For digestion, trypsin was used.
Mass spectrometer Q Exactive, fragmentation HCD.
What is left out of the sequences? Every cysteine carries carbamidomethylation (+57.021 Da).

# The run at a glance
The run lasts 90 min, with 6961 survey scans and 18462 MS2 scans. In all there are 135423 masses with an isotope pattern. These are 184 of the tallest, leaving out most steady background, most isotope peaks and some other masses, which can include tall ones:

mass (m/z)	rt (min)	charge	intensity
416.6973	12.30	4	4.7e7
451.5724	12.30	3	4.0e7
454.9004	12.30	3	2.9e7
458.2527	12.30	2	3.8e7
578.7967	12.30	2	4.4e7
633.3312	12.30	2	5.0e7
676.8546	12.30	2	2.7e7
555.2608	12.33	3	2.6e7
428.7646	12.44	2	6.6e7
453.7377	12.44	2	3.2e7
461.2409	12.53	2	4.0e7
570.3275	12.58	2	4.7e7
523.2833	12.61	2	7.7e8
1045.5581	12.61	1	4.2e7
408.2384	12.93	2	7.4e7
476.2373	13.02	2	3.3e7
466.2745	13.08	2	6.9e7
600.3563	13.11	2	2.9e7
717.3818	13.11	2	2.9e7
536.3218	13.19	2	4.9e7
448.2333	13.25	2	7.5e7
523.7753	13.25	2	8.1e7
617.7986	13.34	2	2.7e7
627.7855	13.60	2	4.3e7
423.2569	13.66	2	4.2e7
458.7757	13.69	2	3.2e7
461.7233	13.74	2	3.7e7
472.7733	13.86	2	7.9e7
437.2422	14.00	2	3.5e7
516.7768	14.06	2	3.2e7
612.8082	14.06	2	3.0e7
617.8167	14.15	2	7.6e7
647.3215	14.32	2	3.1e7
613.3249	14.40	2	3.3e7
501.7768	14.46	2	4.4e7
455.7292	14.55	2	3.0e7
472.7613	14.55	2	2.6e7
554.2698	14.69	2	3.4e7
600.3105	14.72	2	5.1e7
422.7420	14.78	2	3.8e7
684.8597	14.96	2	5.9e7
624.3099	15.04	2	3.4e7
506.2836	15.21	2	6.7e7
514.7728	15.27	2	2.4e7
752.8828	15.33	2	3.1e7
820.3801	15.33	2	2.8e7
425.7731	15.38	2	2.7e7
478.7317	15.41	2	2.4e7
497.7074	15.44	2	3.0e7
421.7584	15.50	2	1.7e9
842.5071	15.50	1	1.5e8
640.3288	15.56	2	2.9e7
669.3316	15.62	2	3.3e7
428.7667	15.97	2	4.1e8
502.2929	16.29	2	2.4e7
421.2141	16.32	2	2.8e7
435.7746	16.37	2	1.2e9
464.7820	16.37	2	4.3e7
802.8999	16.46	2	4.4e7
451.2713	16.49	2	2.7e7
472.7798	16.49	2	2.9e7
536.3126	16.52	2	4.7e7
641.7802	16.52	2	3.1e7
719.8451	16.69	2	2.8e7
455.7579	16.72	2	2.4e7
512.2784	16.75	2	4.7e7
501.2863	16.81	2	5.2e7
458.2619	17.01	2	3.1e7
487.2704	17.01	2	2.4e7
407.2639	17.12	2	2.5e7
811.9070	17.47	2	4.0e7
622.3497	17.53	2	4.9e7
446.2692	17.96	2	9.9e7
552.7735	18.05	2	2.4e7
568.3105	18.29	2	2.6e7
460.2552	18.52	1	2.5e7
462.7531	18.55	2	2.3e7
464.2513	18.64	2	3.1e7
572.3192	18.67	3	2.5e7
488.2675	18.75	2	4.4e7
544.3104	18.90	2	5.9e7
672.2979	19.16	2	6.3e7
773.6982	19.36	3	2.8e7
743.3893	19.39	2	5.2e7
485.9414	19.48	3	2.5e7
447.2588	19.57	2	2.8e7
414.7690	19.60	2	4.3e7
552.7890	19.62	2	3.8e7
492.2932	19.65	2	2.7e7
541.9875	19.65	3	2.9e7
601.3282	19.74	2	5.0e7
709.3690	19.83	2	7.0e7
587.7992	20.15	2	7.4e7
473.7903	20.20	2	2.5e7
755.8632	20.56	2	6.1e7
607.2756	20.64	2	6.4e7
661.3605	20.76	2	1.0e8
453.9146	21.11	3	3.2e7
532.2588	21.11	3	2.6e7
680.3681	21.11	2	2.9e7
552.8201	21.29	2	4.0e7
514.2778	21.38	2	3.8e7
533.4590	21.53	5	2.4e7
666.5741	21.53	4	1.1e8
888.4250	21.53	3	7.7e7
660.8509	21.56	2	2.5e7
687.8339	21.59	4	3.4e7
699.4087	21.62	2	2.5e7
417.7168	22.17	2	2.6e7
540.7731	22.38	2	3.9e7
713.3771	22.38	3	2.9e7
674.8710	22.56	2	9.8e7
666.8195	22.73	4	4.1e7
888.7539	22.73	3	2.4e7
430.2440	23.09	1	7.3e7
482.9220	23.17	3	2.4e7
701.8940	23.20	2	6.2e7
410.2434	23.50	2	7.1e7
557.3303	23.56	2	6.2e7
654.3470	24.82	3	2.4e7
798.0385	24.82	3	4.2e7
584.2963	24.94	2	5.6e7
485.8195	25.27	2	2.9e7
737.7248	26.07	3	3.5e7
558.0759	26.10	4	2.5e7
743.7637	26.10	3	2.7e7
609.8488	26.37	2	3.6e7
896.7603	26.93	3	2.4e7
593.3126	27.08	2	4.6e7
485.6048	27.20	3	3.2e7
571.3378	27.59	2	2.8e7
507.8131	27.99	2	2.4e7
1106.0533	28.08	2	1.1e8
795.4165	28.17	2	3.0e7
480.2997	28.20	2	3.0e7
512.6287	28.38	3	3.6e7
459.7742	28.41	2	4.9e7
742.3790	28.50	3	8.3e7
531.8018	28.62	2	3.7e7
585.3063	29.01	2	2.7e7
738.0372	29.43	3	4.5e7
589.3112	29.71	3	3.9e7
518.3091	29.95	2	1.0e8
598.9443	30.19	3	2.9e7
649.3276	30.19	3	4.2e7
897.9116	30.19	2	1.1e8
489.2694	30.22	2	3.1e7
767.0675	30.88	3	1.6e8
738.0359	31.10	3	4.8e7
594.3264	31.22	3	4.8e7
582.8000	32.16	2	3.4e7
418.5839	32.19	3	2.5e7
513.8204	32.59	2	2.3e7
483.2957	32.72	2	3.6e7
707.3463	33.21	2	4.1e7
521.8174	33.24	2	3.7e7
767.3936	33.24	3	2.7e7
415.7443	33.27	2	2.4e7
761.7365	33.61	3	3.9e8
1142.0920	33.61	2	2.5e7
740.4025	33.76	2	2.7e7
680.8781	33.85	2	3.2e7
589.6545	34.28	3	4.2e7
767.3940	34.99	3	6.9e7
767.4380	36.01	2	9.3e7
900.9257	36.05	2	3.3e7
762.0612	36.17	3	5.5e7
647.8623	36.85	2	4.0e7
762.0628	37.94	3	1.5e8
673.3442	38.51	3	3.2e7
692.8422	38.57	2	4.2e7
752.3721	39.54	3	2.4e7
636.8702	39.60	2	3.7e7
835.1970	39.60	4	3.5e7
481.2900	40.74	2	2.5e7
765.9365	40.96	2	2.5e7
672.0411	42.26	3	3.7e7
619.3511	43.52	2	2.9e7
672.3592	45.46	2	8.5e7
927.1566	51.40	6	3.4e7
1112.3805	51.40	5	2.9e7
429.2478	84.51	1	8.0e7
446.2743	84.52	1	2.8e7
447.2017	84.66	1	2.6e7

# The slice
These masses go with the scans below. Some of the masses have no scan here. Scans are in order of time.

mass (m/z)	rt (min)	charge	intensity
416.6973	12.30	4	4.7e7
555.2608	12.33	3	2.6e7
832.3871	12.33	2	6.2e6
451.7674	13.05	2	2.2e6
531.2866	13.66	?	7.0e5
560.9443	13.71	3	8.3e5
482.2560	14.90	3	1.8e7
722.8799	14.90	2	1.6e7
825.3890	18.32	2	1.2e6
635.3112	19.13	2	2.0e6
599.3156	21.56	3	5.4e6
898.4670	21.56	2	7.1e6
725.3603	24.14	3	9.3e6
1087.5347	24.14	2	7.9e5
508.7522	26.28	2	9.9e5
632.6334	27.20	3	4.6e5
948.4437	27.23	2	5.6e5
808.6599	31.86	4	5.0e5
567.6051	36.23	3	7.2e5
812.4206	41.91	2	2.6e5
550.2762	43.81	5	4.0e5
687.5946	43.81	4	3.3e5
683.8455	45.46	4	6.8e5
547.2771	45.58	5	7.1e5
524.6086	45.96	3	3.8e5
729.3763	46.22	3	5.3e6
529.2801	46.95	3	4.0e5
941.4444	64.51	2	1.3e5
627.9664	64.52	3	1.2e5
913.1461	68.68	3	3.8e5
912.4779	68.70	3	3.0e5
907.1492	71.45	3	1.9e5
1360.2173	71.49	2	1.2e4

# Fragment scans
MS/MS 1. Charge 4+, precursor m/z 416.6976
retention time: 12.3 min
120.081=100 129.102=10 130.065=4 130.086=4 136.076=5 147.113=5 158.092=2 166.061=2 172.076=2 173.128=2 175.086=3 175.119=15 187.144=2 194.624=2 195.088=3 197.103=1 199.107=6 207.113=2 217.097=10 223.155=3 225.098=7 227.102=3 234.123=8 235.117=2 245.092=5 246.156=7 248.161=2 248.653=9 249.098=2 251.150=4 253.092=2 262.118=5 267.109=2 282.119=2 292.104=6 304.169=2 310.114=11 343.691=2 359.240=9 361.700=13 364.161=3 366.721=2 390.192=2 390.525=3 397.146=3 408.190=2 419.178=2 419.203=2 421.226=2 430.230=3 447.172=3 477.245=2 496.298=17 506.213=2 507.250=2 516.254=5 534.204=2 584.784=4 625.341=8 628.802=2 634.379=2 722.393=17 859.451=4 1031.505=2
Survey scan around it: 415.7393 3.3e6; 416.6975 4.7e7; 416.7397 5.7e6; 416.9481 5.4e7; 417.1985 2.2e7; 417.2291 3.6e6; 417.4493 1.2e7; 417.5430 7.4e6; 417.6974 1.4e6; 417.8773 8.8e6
Ions assigned:
- 175.119: y1 +R
- 246.156: y2 +A
- 359.240: y3 +L
- 496.298: y4 +H
- 248.653: y4++
- 625.341: y5 +E
- 722.393: y6 +P
- 361.700: y6++
- 859.451: y7 +H
- 430.230: y7++
- 1031.505: y9 +GD
- 516.254: y9++
- 584.784: y10++ +H
- 390.192: y10+++
- 419.203: y11+++ +S
- 262.118: b2 +FN
- 158.092: y1-NH3
- 304.169: y5-H2O++
- 421.226: y7-H2O++
- 507.250: y9-H2O++
- 245.092: b2-NH3
- 234.123: a2
- 195.088: int HG
- 197.103: int SH-CO
- 199.107: int PE-CO
- 223.155: int HL-CO
- 225.098: int SH
- 227.102: int PE
- 235.117: int HP
- 249.098: int EH-H2O
- 251.150: int HL
- 253.092: int DH
- 267.109: int EH
- 282.119: int SHG
- 310.114: int HGD
- 364.161: int HPE
- 397.146: int SHGD
- 447.172: int HGDH
- 477.245: int PEHL
- 120.081: imm F
- 390.525: y10+++ isotope
Match: FNFSHGDHPEHLAR, probability 0.99

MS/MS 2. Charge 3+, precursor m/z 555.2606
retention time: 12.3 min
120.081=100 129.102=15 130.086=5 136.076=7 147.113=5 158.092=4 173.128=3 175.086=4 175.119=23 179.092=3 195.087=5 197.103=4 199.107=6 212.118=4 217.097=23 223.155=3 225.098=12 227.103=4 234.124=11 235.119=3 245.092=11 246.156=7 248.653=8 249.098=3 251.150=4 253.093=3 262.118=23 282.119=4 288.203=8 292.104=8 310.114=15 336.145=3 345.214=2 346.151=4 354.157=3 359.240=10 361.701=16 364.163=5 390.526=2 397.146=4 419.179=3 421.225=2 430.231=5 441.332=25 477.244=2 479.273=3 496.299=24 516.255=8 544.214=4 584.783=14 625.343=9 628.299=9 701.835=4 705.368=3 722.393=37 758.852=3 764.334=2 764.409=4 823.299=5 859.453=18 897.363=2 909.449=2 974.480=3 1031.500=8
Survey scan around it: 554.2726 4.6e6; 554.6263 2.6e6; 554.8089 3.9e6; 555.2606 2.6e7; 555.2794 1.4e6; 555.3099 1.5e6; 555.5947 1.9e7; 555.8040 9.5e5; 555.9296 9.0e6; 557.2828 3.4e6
The same neutral mass as scan 1, at another charge and at about the same time. Recurring here: that scan's y5, y6, y6++, y7, y7++, y9, y9++ and y10++.
Ions assigned:
- 175.119: y1 +R
- 246.156: y2 +A
- 359.240: y3 +L
- 496.299: y4 +H
- 248.653: y4++
- 625.343: y5 +E
- 722.393: y6 +P
- 361.701: y6++
- 859.453: y7 +H
- 430.231: y7++
- 974.480: y8 +D
- 1031.500: y9 +G
- 516.255: y9++
- 584.783: y10++ +H
- 628.299: y11++ +S
- 701.835: y12++ +F
- 758.852: y13++ +N
- 262.118: b2 +FN
- 158.092: y1-NH3
- 479.273: y4-NH3
- 705.368: y6-NH3
- 421.225: y7-H2O++
- 245.092: b2-NH3
- 234.124: a2
- 195.087: int HG
- 197.103: int SH-CO
- 199.107: int PE-CO
- 223.155: int HL-CO
- 225.098: int SH
- 227.103: int PE
- 235.119: int HP
- 251.150: int HL
- 253.093: int DH
- 282.119: int SHG
- 310.114: int HGD
- 346.151: int HPE-H2O
- 364.163: int HPE
- 397.146: int SHGD
- 477.244: int PEHL
- 120.081: imm F
Match: FNFSHGDHPEHLAR, probability 0.90

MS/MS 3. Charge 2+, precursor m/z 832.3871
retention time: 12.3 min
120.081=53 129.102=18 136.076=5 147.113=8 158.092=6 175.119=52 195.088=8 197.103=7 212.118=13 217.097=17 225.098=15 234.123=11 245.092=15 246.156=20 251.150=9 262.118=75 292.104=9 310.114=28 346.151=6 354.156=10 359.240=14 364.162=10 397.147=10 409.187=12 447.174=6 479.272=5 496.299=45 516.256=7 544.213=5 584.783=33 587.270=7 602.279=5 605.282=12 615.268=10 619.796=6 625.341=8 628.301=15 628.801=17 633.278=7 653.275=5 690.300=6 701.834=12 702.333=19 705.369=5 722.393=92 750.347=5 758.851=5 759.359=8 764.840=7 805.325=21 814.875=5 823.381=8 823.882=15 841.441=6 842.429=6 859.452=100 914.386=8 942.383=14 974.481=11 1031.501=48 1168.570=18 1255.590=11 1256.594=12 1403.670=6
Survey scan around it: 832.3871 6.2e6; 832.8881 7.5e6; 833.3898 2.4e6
The same neutral mass as scan 2, in a different charge state and at about the same time. Shared peaks include scan 2's y7, y8, y9, y9++, y10++, y11++, y12++ and y13++.
Ions assigned:
- 175.119: y1 +R
- 246.156: y2 +A
- 359.240: y3 +L
- 496.299: y4 +H
- 625.341: y5 +E
- 722.393: y6 +P
- 859.452: y7 +H
- 974.481: y8 +D
- 1031.501: y9 +G
- 516.256: y9++
- 1168.570: y10 +H
- 584.783: y10++
- 1255.590: y11 +S
- 628.301: y11++
- 701.834: y12++ +F
- 758.851: y13++ +N
- 262.118: b2 +FN
- 409.187: b3 +F
- 633.278: b5 +SH
- 690.300: b6 +G
- 805.325: b7 +D
- 942.383: b8 +H
- 653.275: b11++ +PEH
- 158.092: y1-NH3
- 479.272: y4-NH3
- 705.369: y6-NH3
- 841.441: y7-H2O
- 842.429: y7-NH3
- 750.347: y13-NH3++
- 245.092: b2-NH3
- 615.268: b5-H2O
- 234.123: a2
- 605.282: a5
- 914.386: a8
- 823.381: precursor-H2O++
- 823.882: precursor-NH3++
- 195.088: int HG
- 197.103: int SH-CO
- 225.098: int SH
- 251.150: int HL
- 310.114: int HGD
- 346.151: int HPE-H2O
- 364.162: int HPE
- 397.147: int SHGD
- 447.174: int HGDH
- 120.081: imm F
- 628.801: y11++ isotope
- 702.333: y12++ isotope
- 759.359: y13++ isotope
- 1256.594: y11 isotope
Match: FNFSHGDHPEHLAR, probability 0.90

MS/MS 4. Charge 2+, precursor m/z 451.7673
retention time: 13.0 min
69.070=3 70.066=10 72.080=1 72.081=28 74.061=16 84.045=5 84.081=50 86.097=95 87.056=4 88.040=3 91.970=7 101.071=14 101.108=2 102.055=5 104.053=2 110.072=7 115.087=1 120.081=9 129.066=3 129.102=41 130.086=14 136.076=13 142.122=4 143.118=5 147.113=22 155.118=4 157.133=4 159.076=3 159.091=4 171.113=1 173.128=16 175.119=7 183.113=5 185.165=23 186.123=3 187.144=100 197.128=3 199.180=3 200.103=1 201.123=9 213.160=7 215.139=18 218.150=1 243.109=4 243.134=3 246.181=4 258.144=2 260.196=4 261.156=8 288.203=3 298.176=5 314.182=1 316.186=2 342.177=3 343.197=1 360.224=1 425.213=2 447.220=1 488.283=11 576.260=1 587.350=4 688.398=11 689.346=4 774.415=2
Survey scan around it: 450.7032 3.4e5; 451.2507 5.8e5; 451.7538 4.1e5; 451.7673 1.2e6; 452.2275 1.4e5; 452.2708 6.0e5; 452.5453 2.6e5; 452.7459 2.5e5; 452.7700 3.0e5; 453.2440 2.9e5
Ions assigned:
- 147.113: y1 +K
- 246.181: y2 +V
- 360.224: y3 +N
- 587.350: y5 +IN
- 688.398: y6 +T
- 215.139: b2 +TI
- 316.186: b3 +T
- 129.102: y1-H2O
- 130.086: y1-NH3
- 343.197: y3-NH3
- 197.128: b2-H2O
- 298.176: b3-H2O
- 74.061: a1
- 187.144: a2
- 342.177: int INN
- 72.081: imm V
- 84.081: imm K-NH3
- 86.097: imm L/I
- 87.056: imm N
- 101.108: imm K
Match: TITINNVK, probability 0.65

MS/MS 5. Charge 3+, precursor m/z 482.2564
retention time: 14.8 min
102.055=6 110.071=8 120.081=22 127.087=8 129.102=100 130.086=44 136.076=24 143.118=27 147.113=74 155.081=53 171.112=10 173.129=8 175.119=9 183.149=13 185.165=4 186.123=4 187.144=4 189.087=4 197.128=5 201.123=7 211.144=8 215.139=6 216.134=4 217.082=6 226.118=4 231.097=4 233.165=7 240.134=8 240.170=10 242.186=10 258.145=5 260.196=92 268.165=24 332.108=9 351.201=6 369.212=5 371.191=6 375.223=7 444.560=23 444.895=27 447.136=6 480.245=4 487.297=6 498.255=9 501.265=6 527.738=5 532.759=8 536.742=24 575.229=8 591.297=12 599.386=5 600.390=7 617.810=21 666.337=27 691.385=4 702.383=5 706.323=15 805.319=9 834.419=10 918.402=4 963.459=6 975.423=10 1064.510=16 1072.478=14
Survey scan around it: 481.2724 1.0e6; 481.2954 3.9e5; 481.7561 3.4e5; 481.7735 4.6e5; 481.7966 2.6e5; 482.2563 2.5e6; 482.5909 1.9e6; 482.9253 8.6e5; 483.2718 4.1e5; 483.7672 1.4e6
Ions assigned:
- 147.113: y1 +K
- 260.196: y2 +I
- 375.223: y3 +D
- 591.297: y5 +TD
- 706.323: y6 +D
- 834.419: y7 +K
- 963.459: y8 +E
- 1064.510: y9 +T
- 532.759: y9++
- 617.810: y11++ +GI
- 666.337: y12++ +P
- 444.560: y12+++
- 211.144: b2 +LP
- 268.165: b3 +G
- 129.102: y1-H2O
- 130.086: y1-NH3
- 242.186: y2-H2O
- 183.149: a2
- 240.170: a3
- 127.087: int PG-CO
- 143.118: int GI-CO
- 155.081: int PG
- 171.112: int GI
- 187.144: int IT-CO
- 189.087: int DT-CO
- 197.128: int IT-H2O
- 215.139: int IT
- 217.082: int DT
- 231.097: int TE
- 240.134: int EK-H2O
- 258.145: int EK
- 332.108: int DTD
- 369.212: int PGIT
- 447.136: int DTDD
- 498.255: int PGITE
- 102.055: imm E
- 444.895: y12+++ isotope
Match: LPGITEKDTDDIK, probability 0.99

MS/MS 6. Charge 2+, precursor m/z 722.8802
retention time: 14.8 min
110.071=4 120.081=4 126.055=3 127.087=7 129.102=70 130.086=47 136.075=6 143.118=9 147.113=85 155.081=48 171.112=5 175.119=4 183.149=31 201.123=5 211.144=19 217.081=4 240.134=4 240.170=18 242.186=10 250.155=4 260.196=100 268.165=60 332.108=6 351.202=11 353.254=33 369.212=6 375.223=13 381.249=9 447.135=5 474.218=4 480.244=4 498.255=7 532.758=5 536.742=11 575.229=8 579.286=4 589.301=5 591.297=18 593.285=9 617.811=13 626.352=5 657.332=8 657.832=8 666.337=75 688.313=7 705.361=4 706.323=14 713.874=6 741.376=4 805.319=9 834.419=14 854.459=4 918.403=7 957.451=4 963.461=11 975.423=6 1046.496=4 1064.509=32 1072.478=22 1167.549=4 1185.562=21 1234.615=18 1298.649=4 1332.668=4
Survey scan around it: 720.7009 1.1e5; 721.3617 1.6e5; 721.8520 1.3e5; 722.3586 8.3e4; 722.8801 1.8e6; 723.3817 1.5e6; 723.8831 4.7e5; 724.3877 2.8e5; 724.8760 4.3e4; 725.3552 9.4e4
Same neutral mass as scan 5, at another charge and at about the same time. The peaks in common include scan 5's y5, y6, y7, y8, y9, y9++, y11++ and y12++.
Ions assigned:
- 147.113: y1 +K
- 260.196: y2 +I
- 375.223: y3 +D
- 591.297: y5 +TD
- 706.323: y6 +D
- 834.419: y7 +K
- 963.461: y8 +E
- 1064.509: y9 +T
- 532.758: y9++
- 589.301: y10++ +I
- 1234.615: y11 +G
- 617.811: y11++
- 666.337: y12++ +P
- 211.144: b2 +LP
- 268.165: b3 +G
- 381.249: b4 +I
- 854.459: b8
- 1185.562: b11 +TDD
- 593.285: b11++
- 1298.649: b12 +I
- 129.102: y1-H2O
- 130.086: y1-NH3
- 242.186: y2-H2O
- 688.313: y6-H2O
- 1046.496: y9-H2O
- 657.332: y12-H2O++
- 250.155: b3-H2O
- 1167.549: b11-H2O
- 183.149: a2
- 240.170: a3
- 353.254: a4
- 713.874: precursor-H2O++
- 127.087: int PG-CO
- 143.118: int GI-CO
- 155.081: int PG
- 171.112: int GI
- 217.081: int DT
- 332.108: int DTD
- 369.212: int PGIT
- 447.135: int DTDD
- 474.218: int TEKD
- 498.255: int PGITE
- 626.352: int PGITEK
- 657.832: y12-H2O++ isotope
Match: LPGITEKDTDDIK, probability 0.99

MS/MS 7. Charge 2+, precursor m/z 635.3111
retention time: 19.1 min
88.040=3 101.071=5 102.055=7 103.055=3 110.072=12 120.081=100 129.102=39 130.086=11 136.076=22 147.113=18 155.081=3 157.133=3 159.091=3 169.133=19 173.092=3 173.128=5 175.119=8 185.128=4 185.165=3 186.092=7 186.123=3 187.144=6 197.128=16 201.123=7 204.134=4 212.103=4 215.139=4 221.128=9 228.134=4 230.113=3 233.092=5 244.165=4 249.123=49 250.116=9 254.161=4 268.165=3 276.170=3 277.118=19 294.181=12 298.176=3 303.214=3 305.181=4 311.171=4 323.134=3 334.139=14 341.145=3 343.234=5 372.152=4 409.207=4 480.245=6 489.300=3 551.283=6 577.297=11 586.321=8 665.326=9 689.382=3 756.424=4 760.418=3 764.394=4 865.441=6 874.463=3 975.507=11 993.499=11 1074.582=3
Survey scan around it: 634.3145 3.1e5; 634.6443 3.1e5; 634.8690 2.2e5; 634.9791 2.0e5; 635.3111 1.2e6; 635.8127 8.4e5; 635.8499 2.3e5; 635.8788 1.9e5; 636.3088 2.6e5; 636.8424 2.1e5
Ions assigned:
- 147.113: y1 +K
- 294.181: y2 +F
- 409.207: y3 +D
- 480.245: y4 +A
- 551.283: y5 +A
- 665.326: y6 +N
- 764.394: y7 +V
- 865.441: y8 +T
- 993.499: y10 +GA
- 277.118: b2 +FE
- 334.139: b3 +G
- 129.102: y1-H2O
- 130.086: y1-NH3
- 276.170: y2-H2O
- 249.123: a2
- 155.081: int AT-H2O
- 173.092: int AT
- 173.128: int TV-CO
- 201.123: int TV
- 212.103: int GAT-H2O
- 230.113: int GAT
- 372.152: int NAAD
- 88.040: imm D
- 102.055: imm E
- 120.081: imm F
Match: FEGATVNAADFK, probability 0.99
Looks chimeric with: VPVTNAAEALTGK/2 at m/z 635.86, with b2 197.128, y2 204.134, y3 305.181, y5 489.300, y7 689.382, y8 760.418, y9 874.463, y10 975.507, y11 1074.582

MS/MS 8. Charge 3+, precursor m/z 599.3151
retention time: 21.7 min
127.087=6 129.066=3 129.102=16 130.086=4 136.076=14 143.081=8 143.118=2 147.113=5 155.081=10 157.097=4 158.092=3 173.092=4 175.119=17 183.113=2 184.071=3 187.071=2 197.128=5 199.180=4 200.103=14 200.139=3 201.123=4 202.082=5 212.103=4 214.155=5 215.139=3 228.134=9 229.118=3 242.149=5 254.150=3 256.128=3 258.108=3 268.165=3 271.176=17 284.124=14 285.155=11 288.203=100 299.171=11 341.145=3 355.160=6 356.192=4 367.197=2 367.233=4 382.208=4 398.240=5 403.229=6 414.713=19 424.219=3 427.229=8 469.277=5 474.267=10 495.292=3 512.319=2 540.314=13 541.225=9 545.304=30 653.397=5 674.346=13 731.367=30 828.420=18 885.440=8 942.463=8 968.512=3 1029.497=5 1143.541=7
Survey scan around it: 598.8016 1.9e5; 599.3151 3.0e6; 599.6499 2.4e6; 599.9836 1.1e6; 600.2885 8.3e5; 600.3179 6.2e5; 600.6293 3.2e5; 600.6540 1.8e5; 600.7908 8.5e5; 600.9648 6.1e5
Ions assigned:
- 175.119: y1 +R
- 288.203: y2 +I
- 403.229: y3 +D
- 474.267: y4 +A
- 545.304: y5 +A
- 674.346: y6 +E
- 731.367: y7 +G
- 828.420: y8 +P
- 414.713: y8++
- 885.440: y9 +G
- 942.463: y10 +G
- 1029.497: y11 +S
- 1143.541: y12 +N
- 143.081: b2 +AA
- 200.103: b3 +G
- 299.171: b4 +V
- 427.229: b5 +Q
- 540.314: b6 +I
- 653.397: b7 +I
- 968.512: b11
- 158.092: y1-NH3
- 271.176: y2-NH3
- 512.319: a6
- 127.087: int GP-CO
- 129.066: int AG
- 129.102: int GV-CO
- 155.081: int GP
- 157.097: int GV
- 184.071: int NS-H2O
- 187.071: int GE
- 200.139: int VQ-CO
- 201.123: int DI-CO
- 202.082: int NS
- 212.103: int GGP
- 214.155: int QI-CO
- 228.134: int VQ
- 229.118: int DI
- 242.149: int QI
- 258.108: int GEA
- 284.124: int PGE
- 285.155: int GVQ
- 341.145: int GPGE
- 355.160: int PGEA
- 356.192: int AGVQ
- 398.240: int GVQI
- 469.277: int QIIN
- 541.225: int PGEAAD
Match: AAGVQIINSGGPGEAADIR, probability 0.99

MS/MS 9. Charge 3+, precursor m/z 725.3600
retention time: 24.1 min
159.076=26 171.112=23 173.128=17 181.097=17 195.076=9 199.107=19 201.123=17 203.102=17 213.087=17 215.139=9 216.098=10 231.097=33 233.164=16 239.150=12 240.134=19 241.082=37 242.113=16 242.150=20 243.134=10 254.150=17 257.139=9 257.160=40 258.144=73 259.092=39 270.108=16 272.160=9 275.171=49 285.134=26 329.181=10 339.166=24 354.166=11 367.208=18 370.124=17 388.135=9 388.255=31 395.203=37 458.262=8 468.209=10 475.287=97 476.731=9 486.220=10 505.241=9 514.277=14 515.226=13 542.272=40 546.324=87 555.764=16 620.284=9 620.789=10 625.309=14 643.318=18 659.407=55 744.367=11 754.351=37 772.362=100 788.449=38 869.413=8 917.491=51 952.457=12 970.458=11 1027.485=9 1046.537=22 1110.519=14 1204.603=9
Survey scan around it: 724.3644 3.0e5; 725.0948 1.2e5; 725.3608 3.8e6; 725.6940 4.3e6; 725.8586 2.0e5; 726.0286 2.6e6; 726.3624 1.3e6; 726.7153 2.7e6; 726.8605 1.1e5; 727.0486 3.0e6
Ions assigned:
- 275.171: y2 +QK
- 388.255: y3 +L
- 475.287: y4 +S
- 546.324: y5 +A
- 659.407: y6 +L
- 788.449: y7 +E
- 917.491: y8 +E
- 1046.537: y9 +E
- 1204.603: y11 +GT
- 159.076: b2 +TG
- 258.144: b3 +V
- 395.203: b4 +H
- 542.272: b5 +F
- 643.318: b6 +T
- 772.362: b7 +E
- 869.413: b8 +P
- 970.458: b9 +T
- 1027.485: b10 +G
- 257.160: y2-H2O
- 458.262: y4-NH3
- 240.134: b3-H2O
- 625.309: b6-H2O
- 754.351: b7-H2O
- 952.457: b9-H2O
- 476.731: b9-H2O++
- 505.241: b10-H2O++
- 1110.519: b11-H2O
- 555.764: b11-H2O++
- 620.284: b12-H2O++
- 367.208: a4
- 514.277: a5
- 744.367: a7
- 171.112: int PT-CO
- 173.128: int SL-CO
- 181.097: int PT-H2O
- 199.107: int PT
- 201.123: int SL
- 203.102: int TE-CO
- 213.087: int TE-H2O
- 215.139: int EL-CO
- 231.097: int TE
- 241.082: int EE-H2O
- 242.150: int LQ
- 243.134: int EL
- 254.150: int LAS-H2O
- 257.139: int HF-CO
- 259.092: int EE
- 272.160: int LAS
- 285.134: int HF
- 329.181: int SLQ
- 370.124: int EEE-H2O
- 388.135: int EEE
- 486.220: int PTGTE
- 515.226: int HFTE
- 620.789: b12-H2O++ isotope
Match: TGVHFTEPTGTEEELASLQK, probability 0.99

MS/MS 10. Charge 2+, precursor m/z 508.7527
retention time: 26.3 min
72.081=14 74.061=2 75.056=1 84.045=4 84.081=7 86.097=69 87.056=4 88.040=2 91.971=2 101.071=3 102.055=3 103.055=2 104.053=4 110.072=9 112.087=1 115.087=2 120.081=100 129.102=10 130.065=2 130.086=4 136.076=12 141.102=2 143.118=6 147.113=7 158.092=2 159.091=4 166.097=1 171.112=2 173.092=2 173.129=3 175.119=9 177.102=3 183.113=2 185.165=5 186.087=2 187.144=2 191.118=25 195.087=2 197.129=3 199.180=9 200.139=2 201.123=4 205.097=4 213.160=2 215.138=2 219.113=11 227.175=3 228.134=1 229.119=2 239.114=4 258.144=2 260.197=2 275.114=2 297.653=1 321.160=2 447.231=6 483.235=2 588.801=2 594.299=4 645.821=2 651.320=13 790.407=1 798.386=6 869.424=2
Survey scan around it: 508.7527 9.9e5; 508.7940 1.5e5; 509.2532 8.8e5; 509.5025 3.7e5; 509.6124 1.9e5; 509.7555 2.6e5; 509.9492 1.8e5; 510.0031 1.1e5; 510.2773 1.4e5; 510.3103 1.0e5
Ions assigned:
- 175.119: y1 +R
- 447.231: y4 +GQS
- 594.299: y5 +F
- 297.653: y5++
- 651.320: y6 +G
- 798.386: y7 +F
- 869.424: y8 +A
- 219.113: b2 +FA
- 158.092: y1-NH3
- 191.118: a2
- 177.102: int FG-CO
- 186.087: int GQ
- 205.097: int FG
- 84.045: imm Q-NH3
- 101.071: imm Q
- 112.087: imm R-NH3
- 120.081: imm F
Match: FAFGFGQSR, probability 0.99

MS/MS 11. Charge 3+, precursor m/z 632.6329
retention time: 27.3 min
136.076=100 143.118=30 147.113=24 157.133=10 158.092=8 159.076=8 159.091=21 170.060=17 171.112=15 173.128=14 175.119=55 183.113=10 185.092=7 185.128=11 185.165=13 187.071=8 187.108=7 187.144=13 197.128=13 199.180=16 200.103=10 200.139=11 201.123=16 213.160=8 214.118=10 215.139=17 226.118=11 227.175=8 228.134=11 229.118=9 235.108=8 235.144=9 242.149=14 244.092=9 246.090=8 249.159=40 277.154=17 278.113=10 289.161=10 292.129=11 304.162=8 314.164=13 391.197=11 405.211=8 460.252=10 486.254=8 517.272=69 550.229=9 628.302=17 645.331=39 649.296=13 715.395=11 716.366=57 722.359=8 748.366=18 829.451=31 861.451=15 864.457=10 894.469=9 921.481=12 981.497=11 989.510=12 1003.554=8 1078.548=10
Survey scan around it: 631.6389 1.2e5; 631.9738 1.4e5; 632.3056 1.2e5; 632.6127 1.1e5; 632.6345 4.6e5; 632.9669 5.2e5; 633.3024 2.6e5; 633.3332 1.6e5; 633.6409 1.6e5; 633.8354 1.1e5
Ions assigned:
- 175.119: y1 +R
- 304.162: y2 +E
- 460.252: y4 +GV
- 517.272: y5 +G
- 645.331: y6 +Q
- 716.366: y7 +A
- 829.451: y8 +L
- 277.154: b2 +LY
- 391.197: b3 +N
- 158.092: y1-NH3
- 628.302: y6-NH3
- 314.164: y6-H2O++
- 249.159: a2
- 157.133: int LA-CO
- 185.128: int LA
- 185.165: int VL-CO
- 187.108: int SV
- 200.103: int AQ
- 201.123: int VE-CO
- 213.160: int VL
- 214.118: int GGV
- 229.118: int VE
- 246.090: int NM
- 278.113: int YN
- 136.076: imm Y
Match: LYNMDDESVLAQGGVER, probability 0.99

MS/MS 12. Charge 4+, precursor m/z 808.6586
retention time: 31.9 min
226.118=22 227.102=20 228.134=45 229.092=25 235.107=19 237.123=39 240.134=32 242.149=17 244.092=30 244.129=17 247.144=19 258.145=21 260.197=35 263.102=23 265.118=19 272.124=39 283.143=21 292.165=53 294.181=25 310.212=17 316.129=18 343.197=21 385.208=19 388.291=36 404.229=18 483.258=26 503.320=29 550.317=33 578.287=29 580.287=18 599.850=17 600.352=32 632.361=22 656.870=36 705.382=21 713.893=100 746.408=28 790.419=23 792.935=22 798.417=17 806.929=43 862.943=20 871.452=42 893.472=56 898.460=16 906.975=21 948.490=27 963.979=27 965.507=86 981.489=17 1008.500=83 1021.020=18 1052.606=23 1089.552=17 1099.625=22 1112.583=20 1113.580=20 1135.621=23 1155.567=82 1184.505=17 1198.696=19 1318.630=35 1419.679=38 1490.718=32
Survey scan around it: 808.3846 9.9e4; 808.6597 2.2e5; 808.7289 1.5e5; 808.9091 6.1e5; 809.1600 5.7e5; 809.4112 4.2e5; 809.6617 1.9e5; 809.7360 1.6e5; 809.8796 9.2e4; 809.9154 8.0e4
Ions assigned:
- 260.197: y2 +LK
- 388.291: y3 +K
- 503.320: y4 +D
- 632.361: y5 +E
- 746.408: y6 +N
- 893.472: y7 +F
- 1008.500: y8 +D
- 1155.567: y9 +F
- 578.287: y9++
- 1318.630: y10 +Y
- 1419.679: y11 +T
- 1490.718: y12 +A
- 948.490: b16-NH3++
- 310.212: int PVL
Match: FKDQIRPVLVN[Deamidated]NWEATYFDFNEDKLK isolated at M+1, probability 0.45; else FKDQIRPVLVNN[Deamidated]WEATYFDFNEDKLK isolated at M+1, probability 0.30; else FKDQ[Deamidated]IRPVLVNNWEATYFDFNEDKLK isolated at M+1, probability 0.05; else FKDQIRPVLVNNWEATYFDFNEDKLK isolated at M+2, probability 0.05
Either deamidation, or the instrument picked a heavier isotope.

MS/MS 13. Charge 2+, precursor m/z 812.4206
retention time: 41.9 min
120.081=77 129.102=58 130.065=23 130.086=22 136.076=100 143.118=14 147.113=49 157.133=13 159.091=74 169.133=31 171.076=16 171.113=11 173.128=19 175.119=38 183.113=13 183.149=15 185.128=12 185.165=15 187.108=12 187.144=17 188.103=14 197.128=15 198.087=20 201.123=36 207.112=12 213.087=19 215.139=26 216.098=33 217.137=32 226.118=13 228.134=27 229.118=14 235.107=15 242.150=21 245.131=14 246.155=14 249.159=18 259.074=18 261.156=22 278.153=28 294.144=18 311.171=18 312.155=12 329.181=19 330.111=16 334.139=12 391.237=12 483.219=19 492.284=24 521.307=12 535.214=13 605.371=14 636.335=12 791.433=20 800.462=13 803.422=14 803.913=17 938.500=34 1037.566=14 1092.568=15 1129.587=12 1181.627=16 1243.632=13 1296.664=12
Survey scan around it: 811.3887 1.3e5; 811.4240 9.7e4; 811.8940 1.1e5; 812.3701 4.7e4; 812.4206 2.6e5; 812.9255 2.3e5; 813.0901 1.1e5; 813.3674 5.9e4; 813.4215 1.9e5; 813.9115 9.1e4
Ions assigned:
- 147.113: y1 +K
- 278.153: y2 +M
- 391.237: y3 +L
- 492.284: y4 +T
- 605.371: y5 +I
- 791.433: y7 +AD
- 938.500: y8 +F
- 1037.566: y9 +V
- 1181.627: y11 +GS
- 216.098: b2 +QS
- 329.181: b3 +L
- 129.102: y1-H2O
- 130.086: y1-NH3
- 198.087: b2-H2O
- 311.171: b3-H2O
- 312.155: b3-NH3
- 483.219: b5-NH3
- 188.103: a2
- 803.422: precursor-H2O++
- 803.913: precursor-NH3++
- 334.139: int FAD
- 120.081: imm F
Match: QSLNGSVFADITLMK, probability 0.90

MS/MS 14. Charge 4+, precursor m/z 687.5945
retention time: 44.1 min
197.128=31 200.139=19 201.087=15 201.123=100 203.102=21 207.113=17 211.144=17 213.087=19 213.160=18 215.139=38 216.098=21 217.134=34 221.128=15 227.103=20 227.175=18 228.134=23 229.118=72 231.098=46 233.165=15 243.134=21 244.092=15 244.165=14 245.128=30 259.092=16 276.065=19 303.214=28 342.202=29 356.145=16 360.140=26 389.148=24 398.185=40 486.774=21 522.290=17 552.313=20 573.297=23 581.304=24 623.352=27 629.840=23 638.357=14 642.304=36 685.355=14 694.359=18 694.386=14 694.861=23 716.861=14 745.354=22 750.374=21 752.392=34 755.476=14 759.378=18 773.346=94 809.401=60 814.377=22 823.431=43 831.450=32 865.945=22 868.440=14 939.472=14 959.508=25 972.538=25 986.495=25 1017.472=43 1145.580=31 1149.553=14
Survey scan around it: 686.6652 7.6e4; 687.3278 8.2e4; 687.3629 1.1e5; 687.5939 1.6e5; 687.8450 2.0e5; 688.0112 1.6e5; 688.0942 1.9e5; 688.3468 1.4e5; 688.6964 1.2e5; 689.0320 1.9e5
Ions assigned:
- 303.214: y2 +RK
- 581.304: y4 +YD
- 694.386: y5 +I
- 831.450: y6 +H
- 959.508: y7 +Q
- 1145.580: y8 +W
- 573.297: y8++
- 629.840: y9++ +L
- 694.359: y10++ +E
- 809.401: y12++ +TE
- 865.945: y13++ +I
- 939.472: y14++ +F
- 398.185: b3 +M[Oxidation]LH
- 642.304: b5 +PF
- 773.346: b6 +M
- 1017.472: b8 +PF
- 745.354: b12++
- 685.355: y10-H2O++
- 750.374: y11-NH3++
- 197.128: b2-CH4SO
- 360.140: int TEE
- 694.861: y10++ isotope
Match: M[Oxidation]LHPFMPFITEELWQHIYDRK, probability 0.98

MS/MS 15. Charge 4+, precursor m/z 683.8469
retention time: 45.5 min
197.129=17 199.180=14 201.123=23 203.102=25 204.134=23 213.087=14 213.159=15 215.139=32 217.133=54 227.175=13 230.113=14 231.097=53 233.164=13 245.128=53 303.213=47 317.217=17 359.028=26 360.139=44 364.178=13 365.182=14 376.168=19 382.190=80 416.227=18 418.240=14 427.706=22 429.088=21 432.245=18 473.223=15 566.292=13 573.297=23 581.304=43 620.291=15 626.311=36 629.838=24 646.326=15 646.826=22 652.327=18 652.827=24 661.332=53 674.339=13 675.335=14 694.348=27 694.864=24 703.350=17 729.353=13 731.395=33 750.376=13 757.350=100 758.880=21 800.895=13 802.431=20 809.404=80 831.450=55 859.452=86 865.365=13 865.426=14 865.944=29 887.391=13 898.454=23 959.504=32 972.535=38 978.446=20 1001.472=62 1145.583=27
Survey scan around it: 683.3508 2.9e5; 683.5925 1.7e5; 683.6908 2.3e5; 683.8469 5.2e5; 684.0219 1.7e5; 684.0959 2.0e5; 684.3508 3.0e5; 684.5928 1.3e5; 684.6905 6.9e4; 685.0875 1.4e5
Ions assigned:
- 303.213: y2 +RK
- 418.240: y3 +D
- 581.304: y4 +Y
- 831.450: y6 +HI
- 416.227: y6++
- 959.504: y7 +Q
- 1145.583: y8 +W
- 573.297: y8++
- 629.838: y9++ +L
- 758.880: y11++ +EE
- 809.404: y12++ +T
- 865.944: y13++ +I
- 382.190: b3 +MLH
- 626.311: b5 +PF
- 757.350: b6 +M
- 427.706: b7++ +P
- 1001.472: b8 +F
- 800.895: y12-NH3++
- 364.178: b3-H2O
- 729.353: a6
- 197.129: int IT-H2O
- 203.102: int TE-CO
- 213.087: int TE-H2O
- 215.139: int IT
- 217.133: int PF-CO
- 231.097: int TE
- 245.128: int PF
- 360.139: int TEE
- 376.168: int PFM
- 473.223: int PFMP
- 620.291: int PFMPF
Match: MLHPFMPFITEELWQHIYDRK isolated at M+1, probability 0.99

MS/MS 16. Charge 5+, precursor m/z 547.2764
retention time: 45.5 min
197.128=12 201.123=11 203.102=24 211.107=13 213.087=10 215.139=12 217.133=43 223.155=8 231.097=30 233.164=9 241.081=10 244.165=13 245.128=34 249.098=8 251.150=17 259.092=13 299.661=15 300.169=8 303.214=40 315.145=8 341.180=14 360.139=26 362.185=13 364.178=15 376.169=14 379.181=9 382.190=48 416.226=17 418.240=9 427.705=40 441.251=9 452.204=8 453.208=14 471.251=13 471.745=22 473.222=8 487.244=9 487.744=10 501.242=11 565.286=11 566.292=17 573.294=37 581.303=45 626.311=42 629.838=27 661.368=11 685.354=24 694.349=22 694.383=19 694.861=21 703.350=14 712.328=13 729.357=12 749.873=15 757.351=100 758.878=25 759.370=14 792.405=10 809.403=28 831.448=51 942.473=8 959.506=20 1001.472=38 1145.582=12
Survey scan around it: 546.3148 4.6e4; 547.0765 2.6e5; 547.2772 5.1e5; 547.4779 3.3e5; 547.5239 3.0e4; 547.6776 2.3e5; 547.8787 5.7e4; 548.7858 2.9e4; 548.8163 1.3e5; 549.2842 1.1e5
Ions assigned:
- 303.214: y2 +RK
- 418.240: y3 +D
- 581.303: y4 +Y
- 694.383: y5 +I
- 831.448: y6 +H
- 416.226: y6++
- 959.506: y7 +Q
- 1145.582: y8 +W
- 573.294: y8++
- 629.838: y9++ +L
- 758.878: y11++ +EE
- 809.403: y12++ +T
- 245.128: b2 +ML
- 382.190: b3 +H
- 626.311: b5 +PF
- 757.351: b6 +M
- 379.181: b6++
- 427.705: b7++ +P
- 1001.472: b8 +F
- 501.242: b8++
- 942.473: y7-NH3
- 471.251: y7-H2O++
- 471.745: y7-NH3++
- 685.354: y10-H2O++
- 749.873: y11-H2O++
- 364.178: b3-H2O
- 729.357: a6
- 197.128: int IT-H2O
- 203.102: int TE-CO
- 213.087: int TE-H2O
- 215.139: int IT
- 223.155: int LH-CO
- 231.097: int TE
- 241.081: int EE-H2O
- 251.150: int LH
- 259.092: int EE
- 300.169: int LW
- 315.145: int WQ
- 360.139: int TEE
- 376.169: int PFM
- 452.204: int WQH
- 473.222: int PFMP
- 565.286: int LWQH
- 566.292: int LWQH isotope
Match: MLHPFMPFITEELWQHIYDRK isolated at M+1, probability 0.99

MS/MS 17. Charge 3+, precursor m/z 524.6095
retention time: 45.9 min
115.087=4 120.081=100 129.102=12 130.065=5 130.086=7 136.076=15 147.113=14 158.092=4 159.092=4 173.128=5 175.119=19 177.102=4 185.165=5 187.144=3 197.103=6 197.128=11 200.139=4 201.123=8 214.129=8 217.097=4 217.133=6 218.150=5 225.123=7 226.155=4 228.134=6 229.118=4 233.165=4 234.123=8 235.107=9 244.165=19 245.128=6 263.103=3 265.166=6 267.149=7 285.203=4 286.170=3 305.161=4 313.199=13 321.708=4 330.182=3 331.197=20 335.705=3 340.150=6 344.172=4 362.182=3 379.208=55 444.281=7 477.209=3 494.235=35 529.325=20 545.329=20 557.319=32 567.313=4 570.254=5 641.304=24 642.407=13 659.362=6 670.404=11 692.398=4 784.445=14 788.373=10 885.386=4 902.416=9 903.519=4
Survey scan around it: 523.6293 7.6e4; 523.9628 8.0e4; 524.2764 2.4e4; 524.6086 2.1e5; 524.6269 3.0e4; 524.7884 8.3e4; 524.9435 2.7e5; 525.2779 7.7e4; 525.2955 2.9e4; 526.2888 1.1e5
Ions assigned:
- 175.119: y1 +R
- 379.208: y3 +GF
- 494.235: y4 +D
- 641.304: y5 +F
- 788.373: y6 +F
- 902.416: y7 +N
- 214.129: b2 +GR
- 313.199: b3 +V
- 557.319: b5 +PF
- 670.404: b6 +I
- 335.705: b6++
- 784.445: b7 +N
- 158.092: y1-NH3
- 305.161: y2-NH3
- 362.182: y3-NH3
- 477.209: y4-NH3
- 885.386: y7-NH3
- 197.103: b2-NH3
- 285.203: a3
- 529.325: a5
- 642.407: a6
- 197.128: int VP
- 200.139: int IN-CO
- 217.133: int PF-CO
- 228.134: int IN
- 235.107: int FD-CO
- 245.128: int PF
- 263.103: int FD
- 120.081: imm F
Match: GRVPFINFFDGFR, probability 0.50; else GRVPFLNFFDGFR, probability 0.50
The sequence fits with Ile and with Leu.

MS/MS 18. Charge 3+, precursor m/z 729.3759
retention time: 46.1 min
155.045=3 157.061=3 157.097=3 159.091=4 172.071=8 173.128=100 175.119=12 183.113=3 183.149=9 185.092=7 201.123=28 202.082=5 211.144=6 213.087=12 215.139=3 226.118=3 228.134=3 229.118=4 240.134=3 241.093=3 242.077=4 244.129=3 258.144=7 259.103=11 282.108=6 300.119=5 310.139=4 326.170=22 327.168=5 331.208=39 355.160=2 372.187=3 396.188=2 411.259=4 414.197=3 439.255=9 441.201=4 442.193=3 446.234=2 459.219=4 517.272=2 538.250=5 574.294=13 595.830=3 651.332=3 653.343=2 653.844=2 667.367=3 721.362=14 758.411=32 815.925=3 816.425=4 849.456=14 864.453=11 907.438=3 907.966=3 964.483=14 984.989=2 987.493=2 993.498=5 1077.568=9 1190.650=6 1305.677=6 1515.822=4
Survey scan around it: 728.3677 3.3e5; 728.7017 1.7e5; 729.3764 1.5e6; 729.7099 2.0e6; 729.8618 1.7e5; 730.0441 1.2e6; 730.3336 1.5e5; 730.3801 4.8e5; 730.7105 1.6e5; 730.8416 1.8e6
Ions assigned:
- 175.119: y1 +R
- 331.208: y3 +GV
- 446.234: y4 +D
- 517.272: y5 +A
- 574.294: y6 +G
- 721.362: y7 +F
- 849.456: y8 +K
- 964.483: y9 +D
- 1077.568: y10 +I
- 1190.650: y11 +L
- 595.830: y11++
- 1305.677: y12 +D
- 653.343: y12++
- 1515.822: y14 +PL
- 758.411: y14++
- 815.925: y15++ +D
- 864.453: y16++ +P
- 907.966: y17++ +S
- 993.498: y19++ +GN
- 201.123: b2 +SL
- 258.144: b3 +G
- 372.187: b4 +N
- 459.219: b5 +S
- 984.989: y19-NH3++
- 183.113: b2-H2O
- 240.134: b3-H2O
- 355.160: b4-NH3
- 442.193: b5-NH3
- 173.128: a2
- 157.097: int GV
- 172.071: int GN
- 183.149: int PL-CO
- 185.092: int SP
- 202.082: int NS
- 211.144: int PL
- 213.087: int PD
- 229.118: int LD
- 241.093: int GNS-H2O
- 244.129: int DK
- 259.103: int GNS
- 282.108: int SPD-H2O
- 300.119: int SPD
- 310.139: int PDP
- 326.170: int DPL
- 439.255: int PLDL
- 441.201: int DPLD
- 538.250: int PDPLD
- 651.332: int PDPLDL
- 667.367: int PLDLID
- 653.844: y12++ isotope
- 816.425: y15++ isotope
Match: SLGNSPDPLDLIDKFGADGVR, probability 0.50; else SLGNSPDPIDLIDKFGADGVR, probability 0.50
The sequence fits with Ile and with Leu.

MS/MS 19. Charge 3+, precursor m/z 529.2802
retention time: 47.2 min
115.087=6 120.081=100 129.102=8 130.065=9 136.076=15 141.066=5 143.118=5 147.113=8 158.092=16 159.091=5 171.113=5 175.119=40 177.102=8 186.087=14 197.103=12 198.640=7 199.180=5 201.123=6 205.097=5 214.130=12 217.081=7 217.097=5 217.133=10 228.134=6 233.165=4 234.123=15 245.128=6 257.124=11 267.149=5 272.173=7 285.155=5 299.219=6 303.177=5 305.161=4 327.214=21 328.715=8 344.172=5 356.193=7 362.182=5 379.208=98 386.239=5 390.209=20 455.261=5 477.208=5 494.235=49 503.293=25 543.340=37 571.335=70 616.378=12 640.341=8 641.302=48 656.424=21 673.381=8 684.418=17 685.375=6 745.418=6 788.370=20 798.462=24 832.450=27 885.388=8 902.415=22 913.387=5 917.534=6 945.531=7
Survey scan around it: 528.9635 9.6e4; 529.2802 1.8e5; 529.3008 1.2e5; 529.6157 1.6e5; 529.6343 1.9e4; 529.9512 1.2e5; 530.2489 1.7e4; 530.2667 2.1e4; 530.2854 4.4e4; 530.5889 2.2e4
Ions assigned:
- 175.119: y1 +R
- 379.208: y3 +GF
- 494.235: y4 +D
- 641.302: y5 +F
- 788.370: y6 +F
- 902.415: y7 +N
- 327.214: b3 +GR[Methyl]V
- 571.335: b5 +PF
- 684.418: b6 +I
- 798.462: b7 +N
- 945.531: b8 +F
- 158.092: y1-NH3
- 305.161: y2-NH3
- 362.182: y3-NH3
- 477.208: y4-NH3
- 885.388: y7-NH3
- 299.219: a3
- 543.340: a5
- 656.424: a6
- 917.534: a8
- 177.102: int GF-CO
- 205.097: int GF
- 217.133: int PF-CO
- 228.134: int IN
- 245.128: int PF
- 120.081: imm F
Match: GR[Methyl]VPFINFFDGFR, probability 0.25; else GR[Methyl]VPFLNFFDGFR, probability 0.25
The sequence fits with Ile and with Leu.

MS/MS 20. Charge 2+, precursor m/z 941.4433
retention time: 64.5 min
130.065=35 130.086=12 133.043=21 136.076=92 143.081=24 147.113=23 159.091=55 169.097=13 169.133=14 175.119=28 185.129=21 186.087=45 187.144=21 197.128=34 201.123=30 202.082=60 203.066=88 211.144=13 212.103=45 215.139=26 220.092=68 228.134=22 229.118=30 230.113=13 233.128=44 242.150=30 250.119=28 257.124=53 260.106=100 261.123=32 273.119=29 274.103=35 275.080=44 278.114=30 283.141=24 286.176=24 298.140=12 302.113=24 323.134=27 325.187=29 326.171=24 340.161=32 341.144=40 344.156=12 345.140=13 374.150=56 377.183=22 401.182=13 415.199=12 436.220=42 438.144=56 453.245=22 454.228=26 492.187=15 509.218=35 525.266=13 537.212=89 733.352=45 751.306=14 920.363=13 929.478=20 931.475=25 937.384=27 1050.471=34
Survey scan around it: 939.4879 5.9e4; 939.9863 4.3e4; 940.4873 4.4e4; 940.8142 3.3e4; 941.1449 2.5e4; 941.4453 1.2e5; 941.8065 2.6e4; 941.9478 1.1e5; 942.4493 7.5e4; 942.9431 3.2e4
Ions assigned:
- 220.092: y2 +NS
- 260.106: b2 +VC
- 374.150: b3 +N
- 537.212: b4 +Y
- 751.306: b6 +VD
- 937.384: b7 +W
- 1050.471: b8 +I
- 202.082: y2-H2O
- 203.066: y2-NH3
- 273.119: y3-H2O
- 274.103: y3-NH3
- 344.156: y4-H2O
- 345.140: y4-NH3
- 920.363: b7-NH3
- 509.218: a4
- 257.124: int AAN
- 286.176: int TIA
- 377.183: int NYV
- 401.182: int VDW
- 415.199: int DWI
- 438.144: int CNY
- 133.043: imm C(cam)
- 136.076: imm Y
- 159.091: imm W
Match: VCNYVDWIQQTIAANS, probability 0.90

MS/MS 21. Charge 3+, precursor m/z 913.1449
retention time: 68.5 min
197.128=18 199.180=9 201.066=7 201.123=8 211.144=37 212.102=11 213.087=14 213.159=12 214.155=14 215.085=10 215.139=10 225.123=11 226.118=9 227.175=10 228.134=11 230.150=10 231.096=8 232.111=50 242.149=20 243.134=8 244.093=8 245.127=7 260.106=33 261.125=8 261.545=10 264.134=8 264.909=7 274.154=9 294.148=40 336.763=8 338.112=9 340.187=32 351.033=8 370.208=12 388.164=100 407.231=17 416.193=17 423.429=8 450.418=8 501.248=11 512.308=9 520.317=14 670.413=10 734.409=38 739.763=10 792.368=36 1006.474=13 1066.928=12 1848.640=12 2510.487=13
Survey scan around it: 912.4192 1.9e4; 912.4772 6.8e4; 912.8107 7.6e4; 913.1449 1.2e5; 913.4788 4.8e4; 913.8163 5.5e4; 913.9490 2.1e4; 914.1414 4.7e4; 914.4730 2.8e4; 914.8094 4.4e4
Ions assigned:
- 294.148: y2 +M[Oxidation]K
- 407.231: y3 +L
- 520.317: y4 +L
- 734.409: y6 +DV
- 260.106: b2 +CV
- 388.164: b3 +Q
- 501.248: b4 +I
- 792.368: b6 +QY
- 230.150: y2-CH4SO
- 670.413: y6-CH4SO
- 232.111: a2
- 199.180: int LI-CO
- 211.144: int PI
- 212.102: int GPG
- 213.087: int ET-H2O
- 213.159: int VL
- 214.155: int QI-CO
- 215.139: int IE-CO
- 225.123: int IE-H2O
- 227.175: int LI
- 228.134: int VQ
- 231.096: int ET
- 242.149: int QI
- 243.134: int IE
- 261.125: int YP
- 340.187: int PIE
- 370.208: int QIQ
- 416.193: int PGFN
Match: CVQIQYPIETGPGFNALIDVLLM[Oxidation]K isolated at M+2, probability 0.80; else CVQIQYPIETGPGFN[Deamidated]ALIDVLLM[Oxidation]K isolated at M+1, probability 0.10
Either deamidation, or the instrument picked a heavier isotope.

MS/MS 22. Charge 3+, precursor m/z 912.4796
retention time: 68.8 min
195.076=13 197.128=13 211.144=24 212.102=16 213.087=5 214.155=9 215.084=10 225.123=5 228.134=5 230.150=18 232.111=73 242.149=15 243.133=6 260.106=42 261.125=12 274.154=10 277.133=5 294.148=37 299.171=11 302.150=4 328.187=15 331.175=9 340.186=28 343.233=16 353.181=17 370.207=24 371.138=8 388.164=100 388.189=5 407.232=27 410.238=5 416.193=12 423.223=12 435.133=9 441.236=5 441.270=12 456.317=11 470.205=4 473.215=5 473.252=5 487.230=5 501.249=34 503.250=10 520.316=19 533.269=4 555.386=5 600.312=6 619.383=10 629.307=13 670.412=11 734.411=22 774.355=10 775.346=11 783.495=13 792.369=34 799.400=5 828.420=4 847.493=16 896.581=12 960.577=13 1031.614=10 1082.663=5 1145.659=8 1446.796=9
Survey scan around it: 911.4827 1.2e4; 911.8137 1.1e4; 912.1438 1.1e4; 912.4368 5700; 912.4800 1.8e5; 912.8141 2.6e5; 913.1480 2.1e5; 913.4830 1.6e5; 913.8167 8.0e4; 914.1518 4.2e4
Ions assigned:
- 294.148: y2 +M[Oxidation]K
- 407.232: y3 +L
- 520.316: y4 +L
- 619.383: y5 +V
- 734.411: y6 +D
- 847.493: y7 +I
- 960.577: y8 +L
- 1031.614: y9 +A
- 1145.659: y10 +N
- 1446.796: y13 +PGF
- 260.106: b2 +CV
- 388.164: b3 +Q
- 501.249: b4 +I
- 629.307: b5 +Q
- 792.369: b6 +Y
- 230.150: y2-CH4SO
- 343.233: y3-CH4SO
- 456.317: y4-CH4SO
- 555.386: y5-CH4SO
- 670.412: y6-CH4SO
- 783.495: y7-CH4SO
- 896.581: y8-CH4SO
- 371.138: b3-NH3
- 774.355: b6-H2O
- 775.346: b6-NH3
- 232.111: a2
- 473.252: a4
- 211.144: int PI
- 212.102: int GPG
- 214.155: int QI-CO
- 225.123: int IE-H2O
- 228.134: int VQ
- 242.149: int QI
- 243.133: int IE
- 261.125: int YP
- 299.171: int NAL
- 302.150: int PGF
- 328.187: int IDV
- 340.186: int PIE
- 370.207: int QIQ
- 416.193: int PGFN
- 441.236: int PIET
- 441.270: int LIDV
- 487.230: int PGFNA
- 503.250: int YPIE
- 533.269: int QIQY
- 600.312: int PGFNAL
Match: CVQIQYPIETGPGFNALIDVLLM[Oxidation]K, probability 0.99

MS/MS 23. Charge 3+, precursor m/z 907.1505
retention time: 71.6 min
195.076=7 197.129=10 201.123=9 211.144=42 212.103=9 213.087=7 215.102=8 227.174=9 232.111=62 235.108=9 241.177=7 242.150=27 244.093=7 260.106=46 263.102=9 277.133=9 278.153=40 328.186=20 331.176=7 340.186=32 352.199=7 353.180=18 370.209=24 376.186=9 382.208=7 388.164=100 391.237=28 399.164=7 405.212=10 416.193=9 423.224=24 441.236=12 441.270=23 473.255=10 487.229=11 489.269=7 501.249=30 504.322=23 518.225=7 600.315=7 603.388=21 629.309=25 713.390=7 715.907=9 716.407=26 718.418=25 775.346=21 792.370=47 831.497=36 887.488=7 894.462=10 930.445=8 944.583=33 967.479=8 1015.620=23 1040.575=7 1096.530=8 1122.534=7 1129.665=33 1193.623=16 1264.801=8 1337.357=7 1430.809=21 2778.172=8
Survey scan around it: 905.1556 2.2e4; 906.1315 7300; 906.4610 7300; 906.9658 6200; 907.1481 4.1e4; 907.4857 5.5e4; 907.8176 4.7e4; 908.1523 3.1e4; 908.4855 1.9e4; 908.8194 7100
Against scan 22, the neutral mass is about 15.99 Da lighter. The peaks in common include that scan's b2, b3, b4, b5 and b6. Moved by the same mass: that scan's y2 to 278.153, y3 to 391.237, y4 to 504.322, y5 to 603.388, y6 to 718.418.
Ions assigned:
- 278.153: y2 +MK
- 391.237: y3 +L
- 504.322: y4 +L
- 603.388: y5 +V
- 718.418: y6 +D
- 831.497: y7 +I
- 944.583: y8 +L
- 1015.620: y9 +A
- 1129.665: y10 +N
- 1430.809: y13 +PGF
- 715.907: y13++
- 260.106: b2 +CV
- 388.164: b3 +Q
- 501.249: b4 +I
- 629.309: b5 +Q
- 792.370: b6 +Y
- 775.346: b6-NH3
- 232.111: a2
- 473.255: a4
- 211.144: int PI
- 212.103: int GPG
- 215.102: int DV
- 227.174: int LI
- 242.150: int QI
- 328.186: int IDV
- 340.186: int PIE
- 370.209: int QIQ
- 405.212: int IQY
- 416.193: int PGFN
- 441.236: int PIET
- 441.270: int LIDV
- 487.229: int PGFNA
- 600.315: int PGFNAL
Match: CVQIQYPIETGPGFNALIDVLLMK, probability 0.99

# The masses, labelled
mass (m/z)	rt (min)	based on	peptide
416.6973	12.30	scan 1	FNFSHGDHPEHLAR
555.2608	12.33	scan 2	FNFSHGDHPEHLAR
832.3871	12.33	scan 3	FNFSHGDHPEHLAR
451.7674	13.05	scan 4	TITINNVK (uncertain)
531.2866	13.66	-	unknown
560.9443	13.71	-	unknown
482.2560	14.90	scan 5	LPGITEKDTDDIK
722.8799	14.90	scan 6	LPGITEKDTDDIK
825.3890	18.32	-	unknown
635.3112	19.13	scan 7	FEGATVNAADFK
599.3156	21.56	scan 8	AAGVQIINSGGPGEAADIR
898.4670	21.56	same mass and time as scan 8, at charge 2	AAGVQIINSGGPGEAADIR
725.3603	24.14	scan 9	TGVHFTEPTGTEEELASLQK
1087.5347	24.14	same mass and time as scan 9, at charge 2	TGVHFTEPTGTEEELASLQK
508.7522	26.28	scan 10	FAFGFGQSR
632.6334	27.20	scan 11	LYNMDDESVLAQGGVER
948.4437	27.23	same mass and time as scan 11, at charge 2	LYNMDDESVLAQGGVER
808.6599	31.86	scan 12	FKDQIRPVLVN[Deamidated]NWEATYFDFNEDKLK isolated at M+1 (uncertain)
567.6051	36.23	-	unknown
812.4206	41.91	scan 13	QSLNGSVFADITLMK
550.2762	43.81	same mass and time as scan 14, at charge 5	M[Oxidation]LHPFMPFITEELWQHIYDRK
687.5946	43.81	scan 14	M[Oxidation]LHPFMPFITEELWQHIYDRK
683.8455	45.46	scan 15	MLHPFMPFITEELWQHIYDRK isolated at M+1
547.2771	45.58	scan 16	MLHPFMPFITEELWQHIYDRK isolated at M+1
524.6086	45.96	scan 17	GRVPFINFFDGFR (I or L uncertain)
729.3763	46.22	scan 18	SLGNSPDPLDLIDKFGADGVR (I or L uncertain)
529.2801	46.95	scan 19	GR[Methyl]VPFINFFDGFR (only a guess)
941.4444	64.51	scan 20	VCNYVDWIQQTIAANS
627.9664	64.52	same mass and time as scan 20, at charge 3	VCNYVDWIQQTIAANS
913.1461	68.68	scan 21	CVQIQYPIETGPGFNALIDVLLM[Oxidation]K isolated at M+2 (uncertain)
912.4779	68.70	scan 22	CVQIQYPIETGPGFNALIDVLLM[Oxidation]K
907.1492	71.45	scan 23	CVQIQYPIETGPGFNALIDVLLMK
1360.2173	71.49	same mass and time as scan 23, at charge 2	CVQIQYPIETGPGFNALIDVLLMK